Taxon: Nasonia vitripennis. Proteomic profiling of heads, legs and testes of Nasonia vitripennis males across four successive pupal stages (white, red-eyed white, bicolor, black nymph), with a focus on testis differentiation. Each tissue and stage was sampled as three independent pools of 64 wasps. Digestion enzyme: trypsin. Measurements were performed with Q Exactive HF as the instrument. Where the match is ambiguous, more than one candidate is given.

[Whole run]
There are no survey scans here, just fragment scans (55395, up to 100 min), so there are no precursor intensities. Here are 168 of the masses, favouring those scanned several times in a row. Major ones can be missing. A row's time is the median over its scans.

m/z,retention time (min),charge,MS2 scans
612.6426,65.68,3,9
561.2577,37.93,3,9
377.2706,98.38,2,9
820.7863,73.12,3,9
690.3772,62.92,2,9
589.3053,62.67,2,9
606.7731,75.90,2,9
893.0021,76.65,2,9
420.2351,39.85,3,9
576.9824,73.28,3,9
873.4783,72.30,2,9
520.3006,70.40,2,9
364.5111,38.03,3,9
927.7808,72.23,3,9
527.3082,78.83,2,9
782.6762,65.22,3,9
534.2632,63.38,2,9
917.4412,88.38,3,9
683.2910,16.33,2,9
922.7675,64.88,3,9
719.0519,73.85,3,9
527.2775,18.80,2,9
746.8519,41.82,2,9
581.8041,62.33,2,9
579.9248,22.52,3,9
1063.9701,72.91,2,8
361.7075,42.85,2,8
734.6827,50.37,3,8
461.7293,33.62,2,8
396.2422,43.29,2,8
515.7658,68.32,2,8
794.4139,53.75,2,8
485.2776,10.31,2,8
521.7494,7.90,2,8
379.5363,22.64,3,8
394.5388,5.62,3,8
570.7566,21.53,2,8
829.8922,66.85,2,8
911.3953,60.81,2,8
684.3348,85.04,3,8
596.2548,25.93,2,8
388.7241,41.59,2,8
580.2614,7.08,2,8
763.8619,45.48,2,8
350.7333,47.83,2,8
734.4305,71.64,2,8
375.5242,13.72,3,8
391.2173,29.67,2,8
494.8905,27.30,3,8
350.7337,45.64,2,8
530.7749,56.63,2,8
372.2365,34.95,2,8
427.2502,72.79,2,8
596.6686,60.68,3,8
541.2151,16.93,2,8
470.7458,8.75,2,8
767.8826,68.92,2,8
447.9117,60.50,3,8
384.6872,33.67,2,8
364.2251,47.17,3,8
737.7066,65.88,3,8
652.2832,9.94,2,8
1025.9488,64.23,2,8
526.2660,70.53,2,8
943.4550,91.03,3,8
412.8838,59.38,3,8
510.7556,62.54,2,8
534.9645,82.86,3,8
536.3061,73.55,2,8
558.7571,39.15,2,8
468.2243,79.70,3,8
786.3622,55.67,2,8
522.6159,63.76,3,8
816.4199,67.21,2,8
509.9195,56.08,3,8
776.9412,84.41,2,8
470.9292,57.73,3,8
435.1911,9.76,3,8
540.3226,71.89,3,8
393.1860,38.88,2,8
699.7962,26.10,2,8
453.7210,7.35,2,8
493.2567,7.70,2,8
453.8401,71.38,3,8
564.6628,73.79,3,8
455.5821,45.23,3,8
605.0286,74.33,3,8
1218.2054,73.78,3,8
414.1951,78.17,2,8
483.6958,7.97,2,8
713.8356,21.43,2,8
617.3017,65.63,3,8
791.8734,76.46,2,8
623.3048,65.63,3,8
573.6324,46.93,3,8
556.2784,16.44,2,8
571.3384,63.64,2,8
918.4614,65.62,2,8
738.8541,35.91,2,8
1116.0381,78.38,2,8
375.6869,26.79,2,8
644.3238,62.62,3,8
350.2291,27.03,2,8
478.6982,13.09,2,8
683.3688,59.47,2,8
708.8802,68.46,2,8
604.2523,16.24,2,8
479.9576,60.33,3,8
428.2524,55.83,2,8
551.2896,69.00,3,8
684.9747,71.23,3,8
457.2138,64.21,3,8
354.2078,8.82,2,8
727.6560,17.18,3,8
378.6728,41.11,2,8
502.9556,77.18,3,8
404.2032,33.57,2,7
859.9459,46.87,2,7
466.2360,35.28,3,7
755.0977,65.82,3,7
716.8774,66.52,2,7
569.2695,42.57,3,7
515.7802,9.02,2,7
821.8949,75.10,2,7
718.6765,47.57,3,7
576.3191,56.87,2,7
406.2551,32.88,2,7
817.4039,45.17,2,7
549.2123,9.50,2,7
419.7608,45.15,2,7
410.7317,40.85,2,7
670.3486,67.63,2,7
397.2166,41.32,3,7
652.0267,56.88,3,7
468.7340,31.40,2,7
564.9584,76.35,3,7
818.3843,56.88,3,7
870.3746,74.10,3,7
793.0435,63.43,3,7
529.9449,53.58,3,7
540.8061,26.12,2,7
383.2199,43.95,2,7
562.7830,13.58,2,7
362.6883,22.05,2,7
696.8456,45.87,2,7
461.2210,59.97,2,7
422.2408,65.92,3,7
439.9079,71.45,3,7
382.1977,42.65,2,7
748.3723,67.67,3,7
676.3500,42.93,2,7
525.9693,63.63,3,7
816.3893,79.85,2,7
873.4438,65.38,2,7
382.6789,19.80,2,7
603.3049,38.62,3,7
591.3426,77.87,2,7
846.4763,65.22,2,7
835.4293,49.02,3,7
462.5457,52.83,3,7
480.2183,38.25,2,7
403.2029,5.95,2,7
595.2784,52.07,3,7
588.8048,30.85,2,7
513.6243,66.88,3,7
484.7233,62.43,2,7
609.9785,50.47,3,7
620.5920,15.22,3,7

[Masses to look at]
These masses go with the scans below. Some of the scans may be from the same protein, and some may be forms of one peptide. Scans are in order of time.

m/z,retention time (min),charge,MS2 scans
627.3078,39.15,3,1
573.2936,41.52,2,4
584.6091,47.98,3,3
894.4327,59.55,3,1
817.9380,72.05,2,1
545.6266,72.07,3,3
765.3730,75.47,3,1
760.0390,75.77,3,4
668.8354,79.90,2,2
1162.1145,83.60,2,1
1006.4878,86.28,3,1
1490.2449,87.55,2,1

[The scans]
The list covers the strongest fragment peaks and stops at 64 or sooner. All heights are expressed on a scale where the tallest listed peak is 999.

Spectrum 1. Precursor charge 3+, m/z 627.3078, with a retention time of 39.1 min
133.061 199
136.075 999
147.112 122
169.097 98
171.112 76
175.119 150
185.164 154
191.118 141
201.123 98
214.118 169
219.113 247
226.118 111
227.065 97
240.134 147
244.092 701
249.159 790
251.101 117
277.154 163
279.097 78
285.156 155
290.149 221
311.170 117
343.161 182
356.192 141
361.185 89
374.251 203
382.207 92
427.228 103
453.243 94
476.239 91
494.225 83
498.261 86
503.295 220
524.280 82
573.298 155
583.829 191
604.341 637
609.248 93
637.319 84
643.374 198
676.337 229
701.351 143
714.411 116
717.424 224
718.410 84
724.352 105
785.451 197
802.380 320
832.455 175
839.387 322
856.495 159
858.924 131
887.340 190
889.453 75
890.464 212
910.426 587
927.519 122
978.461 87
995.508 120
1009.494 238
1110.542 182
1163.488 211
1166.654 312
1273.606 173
Peaks accounted for: imm. Y = 136.075, y1 = 147.112, a2 = 249.159, b2 = 277.154, y3 = 374.251, internal-SDKY = 494.225, y8^2 = 498.261, y4 = 503.295, y5 = 604.341, y11^2 = 701.351, y6 = 717.424, y13^2 = 802.380, y7 = 832.455, y14^2 = 858.924, y8 = 995.508, y9 = 1110.542, b9 = 1163.488, y10 = 1273.606
Interpretation: YLSDKYDYDITEARK
How sure: 99%
Runners-up: none found
Looks chimeric with: FAAAAAAAAPAAAAAAPAAEKK (3+, m/z 628.01): b2 = 219.113, b3 = 290.149, b4 = 361.185, y6 = 643.374, y7 = 714.411, y8 = 785.451, y10 = 927.519, y13 = 1166.654

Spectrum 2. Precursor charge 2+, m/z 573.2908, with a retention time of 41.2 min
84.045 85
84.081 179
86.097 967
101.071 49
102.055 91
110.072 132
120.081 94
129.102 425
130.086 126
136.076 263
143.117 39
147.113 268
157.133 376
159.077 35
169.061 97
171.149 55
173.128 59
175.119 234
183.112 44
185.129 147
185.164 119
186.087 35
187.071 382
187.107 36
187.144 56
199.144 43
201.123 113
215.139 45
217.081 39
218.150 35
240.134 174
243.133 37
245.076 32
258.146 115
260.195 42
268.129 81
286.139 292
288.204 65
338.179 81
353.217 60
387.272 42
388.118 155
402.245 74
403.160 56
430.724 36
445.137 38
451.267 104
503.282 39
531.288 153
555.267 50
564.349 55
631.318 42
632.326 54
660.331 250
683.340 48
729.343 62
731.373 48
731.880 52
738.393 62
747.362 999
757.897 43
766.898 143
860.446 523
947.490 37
Peaks accounted for: imm. E-H2O = 84.045, imm. L/I = 86.097, a1 = 102.055, a2 = 159.077, b2-H2O = 169.061, internal-LS-CO = 173.128, y1 = 175.119, internal-LS-H2O = 183.112, b2 = 187.071, internal-LS = 201.123, internal-SE = 217.081, a3 = 258.146, b3-H2O = 268.129, b3 = 286.139, y2 = 288.204, y3 = 402.245, y7^2 = 430.724, y4 = 531.288, y5 = 660.331, y6 = 747.362, y7 = 860.446
Interpretation: EGVLSEENLR
How sure: 90%
Runners-up: none found

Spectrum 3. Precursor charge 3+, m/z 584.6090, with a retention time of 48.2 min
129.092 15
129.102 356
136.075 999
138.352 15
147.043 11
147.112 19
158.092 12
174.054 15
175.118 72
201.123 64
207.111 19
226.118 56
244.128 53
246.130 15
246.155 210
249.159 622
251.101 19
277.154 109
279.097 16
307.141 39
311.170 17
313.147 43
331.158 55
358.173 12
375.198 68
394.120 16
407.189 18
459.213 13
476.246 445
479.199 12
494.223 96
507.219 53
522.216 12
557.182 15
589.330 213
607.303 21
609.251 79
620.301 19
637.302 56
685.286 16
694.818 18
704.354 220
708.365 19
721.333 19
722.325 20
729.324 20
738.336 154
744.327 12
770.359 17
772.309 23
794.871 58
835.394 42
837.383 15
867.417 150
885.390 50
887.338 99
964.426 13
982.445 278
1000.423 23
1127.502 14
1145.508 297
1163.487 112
Compared with scan 1, the neutral mass is about 128.10 Da lighter. The peaks in common include that scan's b2 and b9. Moved by the same mass: scan 1's y3 to 246.155 (y2 here), y4 to 375.198 (y3 here), y5 to 476.246 (y4 here), y6 to 589.330 (y5 here), y7 to 704.354 (y6 here).
Peaks accounted for: imm. Y = 136.075, y1-NH3 = 158.092, y1 = 175.118, internal-LS = 201.123, internal-DK = 244.128, y2 = 246.155, a2 = 249.159, internal-YD-CO = 251.101, b2 = 277.154, internal-YD = 279.097, internal-SDK-H2O = 313.147, internal-SDK = 331.158, y3-NH3 = 358.173, y3 = 375.198, internal-DKY = 407.189, y4-NH3 = 459.213, y4 = 476.246, internal-SDKY = 494.223, internal-DKYD = 522.216, internal-YDYD = 557.182, y5 = 589.330, b5 = 607.303, y10^2 = 637.302, y11^2 = 694.818, y6 = 704.354, y12-H2O^2 = 729.324, y12^2 = 738.336, b6 = 770.359, y13^2 = 794.871, y7 = 867.417, b7 = 885.390, y8-H2O = 964.426, y8 = 982.445, y9-H2O = 1127.502, y9 = 1145.508, b9 = 1163.487
Interpretation: YLSDKYDYDITEAR
How sure: 99%
Runners-up: none found

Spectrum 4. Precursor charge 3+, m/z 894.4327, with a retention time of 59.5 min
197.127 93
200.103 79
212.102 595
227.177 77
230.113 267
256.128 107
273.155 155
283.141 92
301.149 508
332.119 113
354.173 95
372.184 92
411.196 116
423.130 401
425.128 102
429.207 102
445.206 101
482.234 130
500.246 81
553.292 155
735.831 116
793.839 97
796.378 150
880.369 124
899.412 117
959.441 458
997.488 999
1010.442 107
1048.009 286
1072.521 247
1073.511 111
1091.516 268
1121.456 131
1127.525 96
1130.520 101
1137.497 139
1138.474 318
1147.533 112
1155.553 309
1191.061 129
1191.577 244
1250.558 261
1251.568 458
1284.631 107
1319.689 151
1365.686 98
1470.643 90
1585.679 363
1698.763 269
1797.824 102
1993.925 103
Peaks accounted for: internal-PV = 197.127, internal-GAA = 200.103, b3-H2O = 212.102, b3 = 230.113, a4 = 273.155, b4-H2O = 283.141, b4 = 301.149, b5-H2O = 354.173, b5 = 372.184, b6-H2O = 411.196, b6 = 429.207, b7-H2O = 482.234, b7 = 500.246, y5 = 553.292, y13^2 = 735.831, y8 = 796.378, y16^2 = 899.412, y9 = 959.441, y18^2 = 997.488, y19^2 = 1048.009, y10 = 1072.521, y20^2 = 1091.516, b23-H2O^2 = 1137.497, y22^2 = 1155.553, y23^2 = 1191.061, y11-H2O = 1191.577, y13 = 1470.643, y14 = 1585.679, y15 = 1698.763, y16 = 1797.824, y18 = 1993.925
Interpretation: ATGAAGASTPVVIDC[Carbamidomethyl]THIYGADYTAAK
How sure: 99%
Runners-up: none found

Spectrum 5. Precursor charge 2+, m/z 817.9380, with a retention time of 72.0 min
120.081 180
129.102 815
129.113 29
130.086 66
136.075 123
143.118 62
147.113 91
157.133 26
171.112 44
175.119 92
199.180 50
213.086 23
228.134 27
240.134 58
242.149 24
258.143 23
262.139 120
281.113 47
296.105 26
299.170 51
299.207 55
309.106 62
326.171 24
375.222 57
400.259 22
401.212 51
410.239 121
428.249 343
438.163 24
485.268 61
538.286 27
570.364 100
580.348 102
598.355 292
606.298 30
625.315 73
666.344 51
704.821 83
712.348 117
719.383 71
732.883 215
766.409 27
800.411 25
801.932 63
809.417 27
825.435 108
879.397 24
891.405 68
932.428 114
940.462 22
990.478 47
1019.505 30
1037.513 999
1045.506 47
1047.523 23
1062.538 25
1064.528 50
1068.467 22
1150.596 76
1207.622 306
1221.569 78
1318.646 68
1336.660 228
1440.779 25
Peaks accounted for: y1-H2O = 129.102, y1-NH3 = 130.086, imm. Y = 136.075, a2 = 143.118, y1 = 147.113, b2 = 171.112, internal-PD = 213.086, internal-KE-H2O = 240.134, internal-KE = 258.143, y2 = 262.139, b3 = 299.207, internal-LPD = 326.171, y3 = 375.222, b4-H2O = 410.239, b4 = 428.249, b5 = 485.268, y4 = 538.286, a6 = 570.364, b6-H2O = 580.348, b6 = 598.355, y5 = 625.315, y6 = 712.348, y13^2 = 732.883, precursor-NH3^2 = 809.417, y7 = 825.435, y8 = 940.462, y9-H2O = 1019.505, y9 = 1037.513, y10 = 1150.596, y11 = 1207.622, y12-H2O = 1318.646, y12 = 1336.660
Interpretation: GLKEGLPDLSSYLDK
How sure: 99%
Runners-up: none found
Looks chimeric with: GALSAITKPTPISAVLGQC[Carbamidomethyl]SVPER (3+, m/z 818.12): y1 = 175.119, b3 = 242.149, y3 = 401.212, y8 = 932.428, y9 = 1045.506

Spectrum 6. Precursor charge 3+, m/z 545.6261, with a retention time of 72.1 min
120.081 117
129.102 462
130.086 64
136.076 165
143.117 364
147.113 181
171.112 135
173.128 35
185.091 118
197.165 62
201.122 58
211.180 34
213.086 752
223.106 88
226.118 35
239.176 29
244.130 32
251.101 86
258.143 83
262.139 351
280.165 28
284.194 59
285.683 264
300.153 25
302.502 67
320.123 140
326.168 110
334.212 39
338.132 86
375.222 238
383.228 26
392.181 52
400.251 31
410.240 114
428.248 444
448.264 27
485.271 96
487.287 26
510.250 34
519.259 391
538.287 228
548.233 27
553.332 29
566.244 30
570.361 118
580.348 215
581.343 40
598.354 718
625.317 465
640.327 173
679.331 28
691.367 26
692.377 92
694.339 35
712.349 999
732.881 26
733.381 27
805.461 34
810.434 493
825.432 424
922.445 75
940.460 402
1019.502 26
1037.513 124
Same neutral mass as scan 5, at another charge and at about the same time. Shared peaks include scan 5's y3, y4, y5, y6, y7, y8, y9 and y13^2.
Peaks accounted for: y1-H2O = 129.102, y1-NH3 = 130.086, imm. Y = 136.076, a2 = 143.117, y1 = 147.113, b2 = 171.112, internal-LS-CO = 173.128, internal-PD-CO = 185.091, internal-LS = 201.122, internal-PD = 213.086, internal-SY-CO = 223.106, y2-H2O = 244.130, internal-SY = 251.101, internal-KE = 258.143, y2 = 262.139, internal-EGL = 300.153, internal-SSY-H2O = 320.123, internal-LPD = 326.168, internal-SSY = 338.132, y3 = 375.222, internal-YLD = 392.181, b4-H2O = 410.240, b4 = 428.248, b5 = 485.271, y9-H2O^2 = 510.250, y9^2 = 519.259, y4 = 538.287, a6 = 570.361, b6-H2O = 580.348, b6 = 598.354, y5 = 625.317, y6-H2O = 694.339, y6 = 712.349, y13^2 = 732.881, y13^2+i = 733.381, b8 = 810.434, y7 = 825.432, y8-H2O = 922.445, y8 = 940.460, y9-H2O = 1019.502, y9 = 1037.513
Interpretation: GLKEGLPDLSSYLDK
How sure: 99%
Runners-up: none found

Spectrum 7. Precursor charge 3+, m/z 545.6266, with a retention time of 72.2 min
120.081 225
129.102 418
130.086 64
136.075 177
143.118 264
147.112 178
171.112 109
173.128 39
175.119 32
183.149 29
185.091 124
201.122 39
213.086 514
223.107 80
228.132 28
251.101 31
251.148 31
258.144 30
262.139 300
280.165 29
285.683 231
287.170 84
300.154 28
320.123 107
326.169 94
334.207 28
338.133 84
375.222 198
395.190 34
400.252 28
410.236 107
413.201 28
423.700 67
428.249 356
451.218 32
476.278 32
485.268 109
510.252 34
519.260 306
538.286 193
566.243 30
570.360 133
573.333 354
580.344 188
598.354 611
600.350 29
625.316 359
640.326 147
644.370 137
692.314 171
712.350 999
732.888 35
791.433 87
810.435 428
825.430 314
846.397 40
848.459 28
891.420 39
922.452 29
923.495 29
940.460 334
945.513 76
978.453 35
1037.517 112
The same precursor as scan 6 and at about the same time. The peaks in common include scan 6's y3, y4, y5, y6, y7, y8, y9 and y9^2.
Peaks accounted for: y1-H2O = 129.102, y1-NH3 = 130.086, imm. Y = 136.075, a2 = 143.118, y1 = 147.112, b2 = 171.112, internal-LS-CO = 173.128, internal-PD-CO = 185.091, internal-LS = 201.122, internal-PD = 213.086, internal-SY-CO = 223.107, internal-SY = 251.101, internal-KE = 258.144, y2 = 262.139, internal-EGL = 300.154, internal-SSY-H2O = 320.123, internal-LPD = 326.169, internal-SSY = 338.133, y3 = 375.222, a4 = 400.252, b4-H2O = 410.236, internal-PDLS = 413.201, b4 = 428.249, internal-LSSY = 451.218, b5 = 485.268, y9-H2O^2 = 510.252, y9^2 = 519.260, y4 = 538.286, a6 = 570.360, b6-H2O = 580.344, b6 = 598.354, y5 = 625.316, y6 = 712.350, b8 = 810.435, y7 = 825.430, y8-H2O = 922.452, y8 = 940.460, y9 = 1037.517
Interpretation: GLKEGLPDLSSYLDK
How sure: 99%
Runners-up: none found

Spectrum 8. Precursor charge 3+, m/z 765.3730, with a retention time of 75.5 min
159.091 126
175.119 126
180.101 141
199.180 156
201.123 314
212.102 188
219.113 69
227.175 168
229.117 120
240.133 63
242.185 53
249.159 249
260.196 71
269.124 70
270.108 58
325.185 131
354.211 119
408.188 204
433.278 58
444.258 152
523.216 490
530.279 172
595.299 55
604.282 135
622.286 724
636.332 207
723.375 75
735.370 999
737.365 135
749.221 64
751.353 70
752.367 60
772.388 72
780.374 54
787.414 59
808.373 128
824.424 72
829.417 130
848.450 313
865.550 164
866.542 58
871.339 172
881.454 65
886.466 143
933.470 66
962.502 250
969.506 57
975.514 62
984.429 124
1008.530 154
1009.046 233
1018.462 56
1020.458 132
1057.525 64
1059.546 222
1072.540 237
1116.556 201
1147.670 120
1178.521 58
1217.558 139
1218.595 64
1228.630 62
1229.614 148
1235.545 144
Peaks accounted for: imm. W = 159.091, internal-IL-CO = 199.180, internal-PN = 212.102, internal-IL = 227.175, b2 = 242.185, internal-GPN = 269.124, internal-GPD = 270.108, internal-PNI = 325.185, y3 = 408.188, b3 = 444.258, y4 = 523.216, y9^2 = 530.279, b4 = 604.282, y5 = 622.286, y6 = 735.370, b5 = 751.353, y15^2 = 772.388, b14^2 = 780.374, b6 = 808.373, y7 = 848.450, y8 = 962.502, y18-NH3^2 = 1018.462, b8 = 1020.458, y9 = 1059.546, y10 = 1116.556, b10 = 1178.521, b11-H2O = 1217.558, b11 = 1235.545
Interpretation: KIW[Oxidation]C[Carbamidomethyl]FGPDGTGPNILVDC[Carbamidomethyl]TK
How sure: 90%
Runners-up: none found

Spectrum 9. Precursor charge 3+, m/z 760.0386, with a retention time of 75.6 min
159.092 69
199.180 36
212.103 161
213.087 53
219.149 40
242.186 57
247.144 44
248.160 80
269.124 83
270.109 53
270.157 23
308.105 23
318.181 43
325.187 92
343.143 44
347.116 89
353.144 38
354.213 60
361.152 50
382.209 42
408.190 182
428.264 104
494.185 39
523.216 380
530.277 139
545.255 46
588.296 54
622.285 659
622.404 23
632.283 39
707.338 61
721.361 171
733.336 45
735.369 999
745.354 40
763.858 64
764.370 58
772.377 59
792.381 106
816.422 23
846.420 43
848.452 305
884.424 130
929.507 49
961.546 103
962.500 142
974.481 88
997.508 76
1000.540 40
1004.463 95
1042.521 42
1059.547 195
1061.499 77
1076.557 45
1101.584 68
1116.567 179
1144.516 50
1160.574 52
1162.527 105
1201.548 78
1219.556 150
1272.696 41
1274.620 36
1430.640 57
Compared with scan 8, the neutral mass is about 16.00 Da lighter. Recurring here: that scan's y3, y4, y5, y7, y8, y9, y9^2 and y10. Moved by the same mass: scan 8's b3 to 428.264, b6 to 792.381, b8 to 1004.463, b10 to 1162.527, b11 to 1219.556.
Peaks accounted for: imm. W = 159.092, internal-PN = 212.103, internal-PD = 213.087, b2 = 242.186, y2 = 248.160, internal-GPN = 269.124, internal-GPD = 270.109, internal-C[Carbamidomethyl]F = 308.105, internal-PNI = 325.187, internal-WC[Carbamidomethyl] = 347.116, internal-GPNI = 382.209, y3 = 408.190, b3 = 428.264, internal-WC[Carbamidomethyl]F = 494.185, y4 = 523.216, y9^2 = 530.277, b4 = 588.296, y5 = 622.285, b5 = 735.369, b14-NH3^2 = 763.858, b14^2 = 772.377, b6 = 792.381, y7 = 848.452, y8 = 962.500, b8 = 1004.463, y9-NH3 = 1042.521, y9 = 1059.547, y10 = 1116.567, b10-H2O = 1144.516, b10 = 1162.527, b11-H2O = 1201.548, b11 = 1219.556, b13 = 1430.640
Interpretation: KIWC[Carbamidomethyl]FGPDGTGPNILVDC[Carbamidomethyl]TK
How sure: 99%
Runners-up: none found

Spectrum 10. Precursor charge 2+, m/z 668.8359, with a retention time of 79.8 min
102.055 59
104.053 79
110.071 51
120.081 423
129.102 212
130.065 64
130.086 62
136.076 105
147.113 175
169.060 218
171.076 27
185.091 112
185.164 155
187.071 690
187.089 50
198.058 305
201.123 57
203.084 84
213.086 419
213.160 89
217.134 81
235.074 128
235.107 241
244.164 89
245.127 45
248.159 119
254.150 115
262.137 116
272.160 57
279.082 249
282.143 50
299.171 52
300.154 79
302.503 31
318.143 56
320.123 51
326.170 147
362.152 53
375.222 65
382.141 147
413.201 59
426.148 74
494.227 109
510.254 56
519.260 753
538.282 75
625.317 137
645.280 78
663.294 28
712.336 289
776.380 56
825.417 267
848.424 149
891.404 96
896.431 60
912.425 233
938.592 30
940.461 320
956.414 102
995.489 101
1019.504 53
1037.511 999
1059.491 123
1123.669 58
Relative to scan 6, the neutral mass is about 298.20 Da lighter. The peaks in common include that scan's y1, y2, y3, y4, y8, y9 and y9^2. Moved by the same mass: that scan's b5 to 187.071 (b2 here), b6 to 300.154 (b3 here).
Peaks accounted for: a1 = 102.055, y1-H2O = 129.102, y1-NH3 = 130.086, imm. Y = 136.076, y1 = 147.113, b2-H2O = 169.060, internal-PD-CO = 185.091, b2 = 187.071, internal-LS = 201.123, internal-PD = 213.086, y2 = 262.137, a3 = 272.160, b3-H2O = 282.143, b3 = 300.154, internal-LPD = 326.170, y3 = 375.222, internal-PDLS = 413.201, b5-H2O = 494.227, y9-H2O^2 = 510.254, y9^2 = 519.260, y4 = 538.282, b6 = 625.317, internal-PDLSSY = 663.294, y8 = 940.461, y9-H2O = 1019.504, y9 = 1037.511
Interpretation: EGLPDLSSYLDK
How sure: 99%
Runners-up: none found

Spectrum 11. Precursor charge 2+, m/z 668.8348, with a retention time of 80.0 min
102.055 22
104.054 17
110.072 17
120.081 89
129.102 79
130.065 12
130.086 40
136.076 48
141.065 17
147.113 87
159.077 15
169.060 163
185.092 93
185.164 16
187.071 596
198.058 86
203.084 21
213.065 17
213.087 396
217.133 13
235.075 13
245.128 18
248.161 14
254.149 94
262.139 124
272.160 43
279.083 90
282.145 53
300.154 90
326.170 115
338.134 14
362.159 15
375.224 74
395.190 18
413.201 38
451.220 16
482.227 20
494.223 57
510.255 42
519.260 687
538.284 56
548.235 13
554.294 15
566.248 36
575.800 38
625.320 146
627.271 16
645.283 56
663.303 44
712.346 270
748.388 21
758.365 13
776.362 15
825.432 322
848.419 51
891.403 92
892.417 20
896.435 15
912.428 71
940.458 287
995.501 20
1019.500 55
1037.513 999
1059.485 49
The same precursor as scan 10 and at about the same time. The peaks in common include scan 10's b6, y1, y2, y3, y4, y8, y9 and y9^2.
Peaks accounted for: a1 = 102.055, y1-H2O = 129.102, y1-NH3 = 130.086, imm. Y = 136.076, y1 = 147.113, a2 = 159.077, b2-H2O = 169.060, internal-PD-CO = 185.092, b2 = 187.071, internal-PD = 213.087, y2 = 262.139, a3 = 272.160, b3-H2O = 282.145, b3 = 300.154, internal-LPD = 326.170, internal-SSY = 338.134, y3 = 375.224, internal-PDLS = 413.201, internal-LSSY = 451.220, b5-H2O = 494.223, y9-H2O^2 = 510.255, y9^2 = 519.260, y4 = 538.284, y10^2 = 575.800, b6 = 625.320, b7 = 712.346, y7 = 825.432, y8 = 940.458, y9-H2O = 1019.500, y9 = 1037.513
Interpretation: EGLPDLSSYLDK
How sure: 99%
Runners-up: none found

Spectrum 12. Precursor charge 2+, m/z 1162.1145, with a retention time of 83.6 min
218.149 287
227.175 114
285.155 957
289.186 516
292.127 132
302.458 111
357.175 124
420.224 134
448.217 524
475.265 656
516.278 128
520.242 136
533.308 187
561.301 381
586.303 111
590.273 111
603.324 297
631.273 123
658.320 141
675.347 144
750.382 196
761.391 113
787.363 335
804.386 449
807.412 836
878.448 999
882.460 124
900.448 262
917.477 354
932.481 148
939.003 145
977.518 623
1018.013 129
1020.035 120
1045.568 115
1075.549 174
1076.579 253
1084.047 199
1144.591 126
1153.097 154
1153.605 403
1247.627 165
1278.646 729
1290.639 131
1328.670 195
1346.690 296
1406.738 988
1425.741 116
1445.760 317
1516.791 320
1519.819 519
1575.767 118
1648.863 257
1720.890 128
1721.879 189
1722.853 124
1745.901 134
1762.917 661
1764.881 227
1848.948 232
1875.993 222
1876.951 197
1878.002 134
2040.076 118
Peaks accounted for: y2 = 218.149, b3 = 285.155, y3 = 289.186, internal-QY = 292.127, internal-LNE = 357.175, a4 = 420.224, b4 = 448.217, y4 = 475.265, internal-YLNE = 520.242, a5 = 533.308, b5 = 561.301, y5-NH3 = 586.303, y5 = 603.324, b6-NH3 = 658.320, b6 = 675.347, b7-NH3 = 787.363, b7 = 804.386, y7 = 807.412, y8 = 878.448, b8-NH3 = 900.448, b8 = 917.477, y9 = 977.518, b18^2 = 1018.013, y18^2 = 1020.035, b9 = 1045.568, y19-NH3^2 = 1075.549, y10 = 1076.579, precursor-H2O^2 = 1153.097, precursor-H2O^2+i = 1153.605, b11 = 1247.627, y12 = 1278.646, b12-H2O = 1328.670, b12 = 1346.690, y13 = 1406.738, b13 = 1445.760, b14 = 1516.791, y14 = 1519.819, y15 = 1648.863, b16 = 1720.890, b16+i = 1721.879, y16 = 1762.917, b17 = 1848.948, y17 = 1875.993
Interpretation: GVQYLNEIKDSVVAGFQWAAK
How sure: 90%
Runners-up: none found

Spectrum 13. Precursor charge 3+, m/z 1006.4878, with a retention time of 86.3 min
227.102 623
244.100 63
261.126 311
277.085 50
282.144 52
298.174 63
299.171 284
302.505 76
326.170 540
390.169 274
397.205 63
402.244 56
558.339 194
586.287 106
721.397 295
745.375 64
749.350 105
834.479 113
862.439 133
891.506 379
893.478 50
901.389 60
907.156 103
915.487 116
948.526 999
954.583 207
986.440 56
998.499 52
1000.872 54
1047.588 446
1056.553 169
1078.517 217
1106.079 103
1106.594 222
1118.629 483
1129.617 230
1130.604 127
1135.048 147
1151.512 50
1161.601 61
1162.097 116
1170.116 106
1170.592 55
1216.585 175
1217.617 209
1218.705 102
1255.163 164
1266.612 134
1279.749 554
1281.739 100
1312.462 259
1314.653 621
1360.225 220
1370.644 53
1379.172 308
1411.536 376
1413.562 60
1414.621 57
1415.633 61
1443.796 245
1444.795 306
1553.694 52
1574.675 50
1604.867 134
Peaks accounted for: internal-EP = 227.102, b2 = 261.126, internal-M[Oxidation]E = 277.085, b3-CH4SO = 326.170, b3 = 390.169, internal-PEVA = 397.205, y3 = 402.244, y5 = 558.339, b5 = 586.287, y6 = 721.397, b6 = 749.350, y7 = 834.479, b7 = 862.439, y8 = 891.506, y9 = 948.526, y18^2 = 998.499, y10 = 1047.588, y19^2 = 1078.517, y11 = 1118.629, y20^2 = 1135.048, y21^2 = 1216.585, y23^2 = 1314.653, y24-NH3^2 = 1370.644, y24^2 = 1379.172, b11 = 1414.621, b11+i = 1415.633, y14 = 1443.796, y14+i = 1444.795, b12 = 1574.675
Interpretation: LM[Oxidation]EPVYLC[Carbamidomethyl]EIQC[Carbamidomethyl]PEVAVGGIYGVLNR with a sodium ion in place of a proton (+21.982 Da) (unlocalised)
How sure: 90%
Runners-up: none found

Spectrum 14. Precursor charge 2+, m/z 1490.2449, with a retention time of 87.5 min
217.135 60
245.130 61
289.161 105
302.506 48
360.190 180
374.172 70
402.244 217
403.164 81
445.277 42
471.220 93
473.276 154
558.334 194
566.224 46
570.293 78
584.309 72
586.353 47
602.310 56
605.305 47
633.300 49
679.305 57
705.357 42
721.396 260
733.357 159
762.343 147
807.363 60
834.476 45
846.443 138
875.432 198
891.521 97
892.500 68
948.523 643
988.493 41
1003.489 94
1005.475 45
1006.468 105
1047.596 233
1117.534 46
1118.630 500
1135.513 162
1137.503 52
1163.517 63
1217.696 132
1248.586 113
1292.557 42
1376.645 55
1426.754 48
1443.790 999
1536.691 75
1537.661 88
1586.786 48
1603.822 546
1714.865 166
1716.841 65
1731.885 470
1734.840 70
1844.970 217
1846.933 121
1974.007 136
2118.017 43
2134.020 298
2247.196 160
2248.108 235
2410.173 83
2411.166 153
Relative to scan 13, the neutral mass is about 37.97 Da lighter. Recurring here: that scan's y3, y5, y6, y7, y9, y10, y11 and y14. Moved by the same mass: that scan's b11 to 1376.645, b12 to 1536.691.
Peaks accounted for: a2 = 217.135, b2 = 245.130, y2 = 289.161, internal-PVY = 360.190, b3 = 374.172, y3 = 402.244, internal-LC[Carbamidomethyl]E = 403.164, b4 = 471.220, internal-PVYL = 473.276, y5 = 558.334, internal-YLC[Carbamidomethyl]E = 566.224, b5 = 570.293, internal-PVYLC[Carbamidomethyl] = 633.300, a6 = 705.357, y6 = 721.396, b6 = 733.357, internal-PVYLC[Carbamidomethyl]E = 762.343, y7 = 834.476, b7 = 846.443, y9 = 948.523, b8 = 1006.468, y10 = 1047.596, y11 = 1118.630, b9 = 1135.513, y12 = 1217.696, b10 = 1248.586, b11 = 1376.645, y14-NH3 = 1426.754, y14 = 1443.790, b12 = 1536.691, y15-NH3 = 1586.786, y15 = 1603.822, y16-NH3 = 1714.865, y16 = 1731.885, y17 = 1844.970, y18 = 1974.007, y19 = 2134.020, y21 = 2410.173, y21+i = 2411.166
Interpretation: LMEPVYLC[Carbamidomethyl]EIQC[Carbamidomethyl]PEVAVGGIYGVLNR
How sure: 99%
Runners-up: none found

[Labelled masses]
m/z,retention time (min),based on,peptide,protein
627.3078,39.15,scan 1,YLSDKYDYDITEARK,Tr-type G domain-containing protein (A0A7M7G7I0)
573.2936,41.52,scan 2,EGVLSEENLR,Tr-type G domain-containing protein (A0A7M7G7I0)
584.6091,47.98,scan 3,YLSDKYDYDITEAR,Tr-type G domain-containing protein (A0A7M7G7I0)
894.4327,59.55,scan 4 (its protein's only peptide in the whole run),ATGAAGASTPVVIDC[Carbamidomethyl]THIYGADYTAAK,STAS domain-containing protein (A0A7M7Q0C7) (rests on one peptide)
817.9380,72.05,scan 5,GLKEGLPDLSSYLDK,Tr-type G domain-containing protein (A0A7M7G7I0)
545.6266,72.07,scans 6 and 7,GLKEGLPDLSSYLDK,Tr-type G domain-containing protein (A0A7M7G7I0)
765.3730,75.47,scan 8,KIW[Oxidation]C[Carbamidomethyl]FGPDGTGPNILVDC[Carbamidomethyl]TK,Tr-type G domain-containing protein (A0A7M7G7I0)
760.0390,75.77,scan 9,KIWC[Carbamidomethyl]FGPDGTGPNILVDC[Carbamidomethyl]TK,Tr-type G domain-containing protein (A0A7M7G7I0)
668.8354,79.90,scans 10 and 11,EGLPDLSSYLDK,Tr-type G domain-containing protein (A0A7M7G7I0)
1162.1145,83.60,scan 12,GVQYLNEIKDSVVAGFQWAAK,Tr-type G domain-containing protein (A0A7M7G7I0)
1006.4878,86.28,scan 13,"LM[Oxidation]EPVYLC[Carbamidomethyl]EIQC[Carbamidomethyl]PEVAVGGIYGVLNR and a sodium ion in place of a proton (+21.982 Da), position not fixed by the fragments",Tr-type G domain-containing protein (A0A7M7G7I0)
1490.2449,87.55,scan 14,LMEPVYLC[Carbamidomethyl]EIQC[Carbamidomethyl]PEVAVGGIYGVLNR,Tr-type G domain-containing protein (A0A7M7G7I0)

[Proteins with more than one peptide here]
- Scans 1, 2, 3, 5, 6, 7, 8, 9, 10, 11, 12, 13 and 14: 8 peptides of Tr-type G domain-containing protein (A0A7M7G7I0). These scans cover residues 620-684, 726-751 and 829-843 of its 844 residues.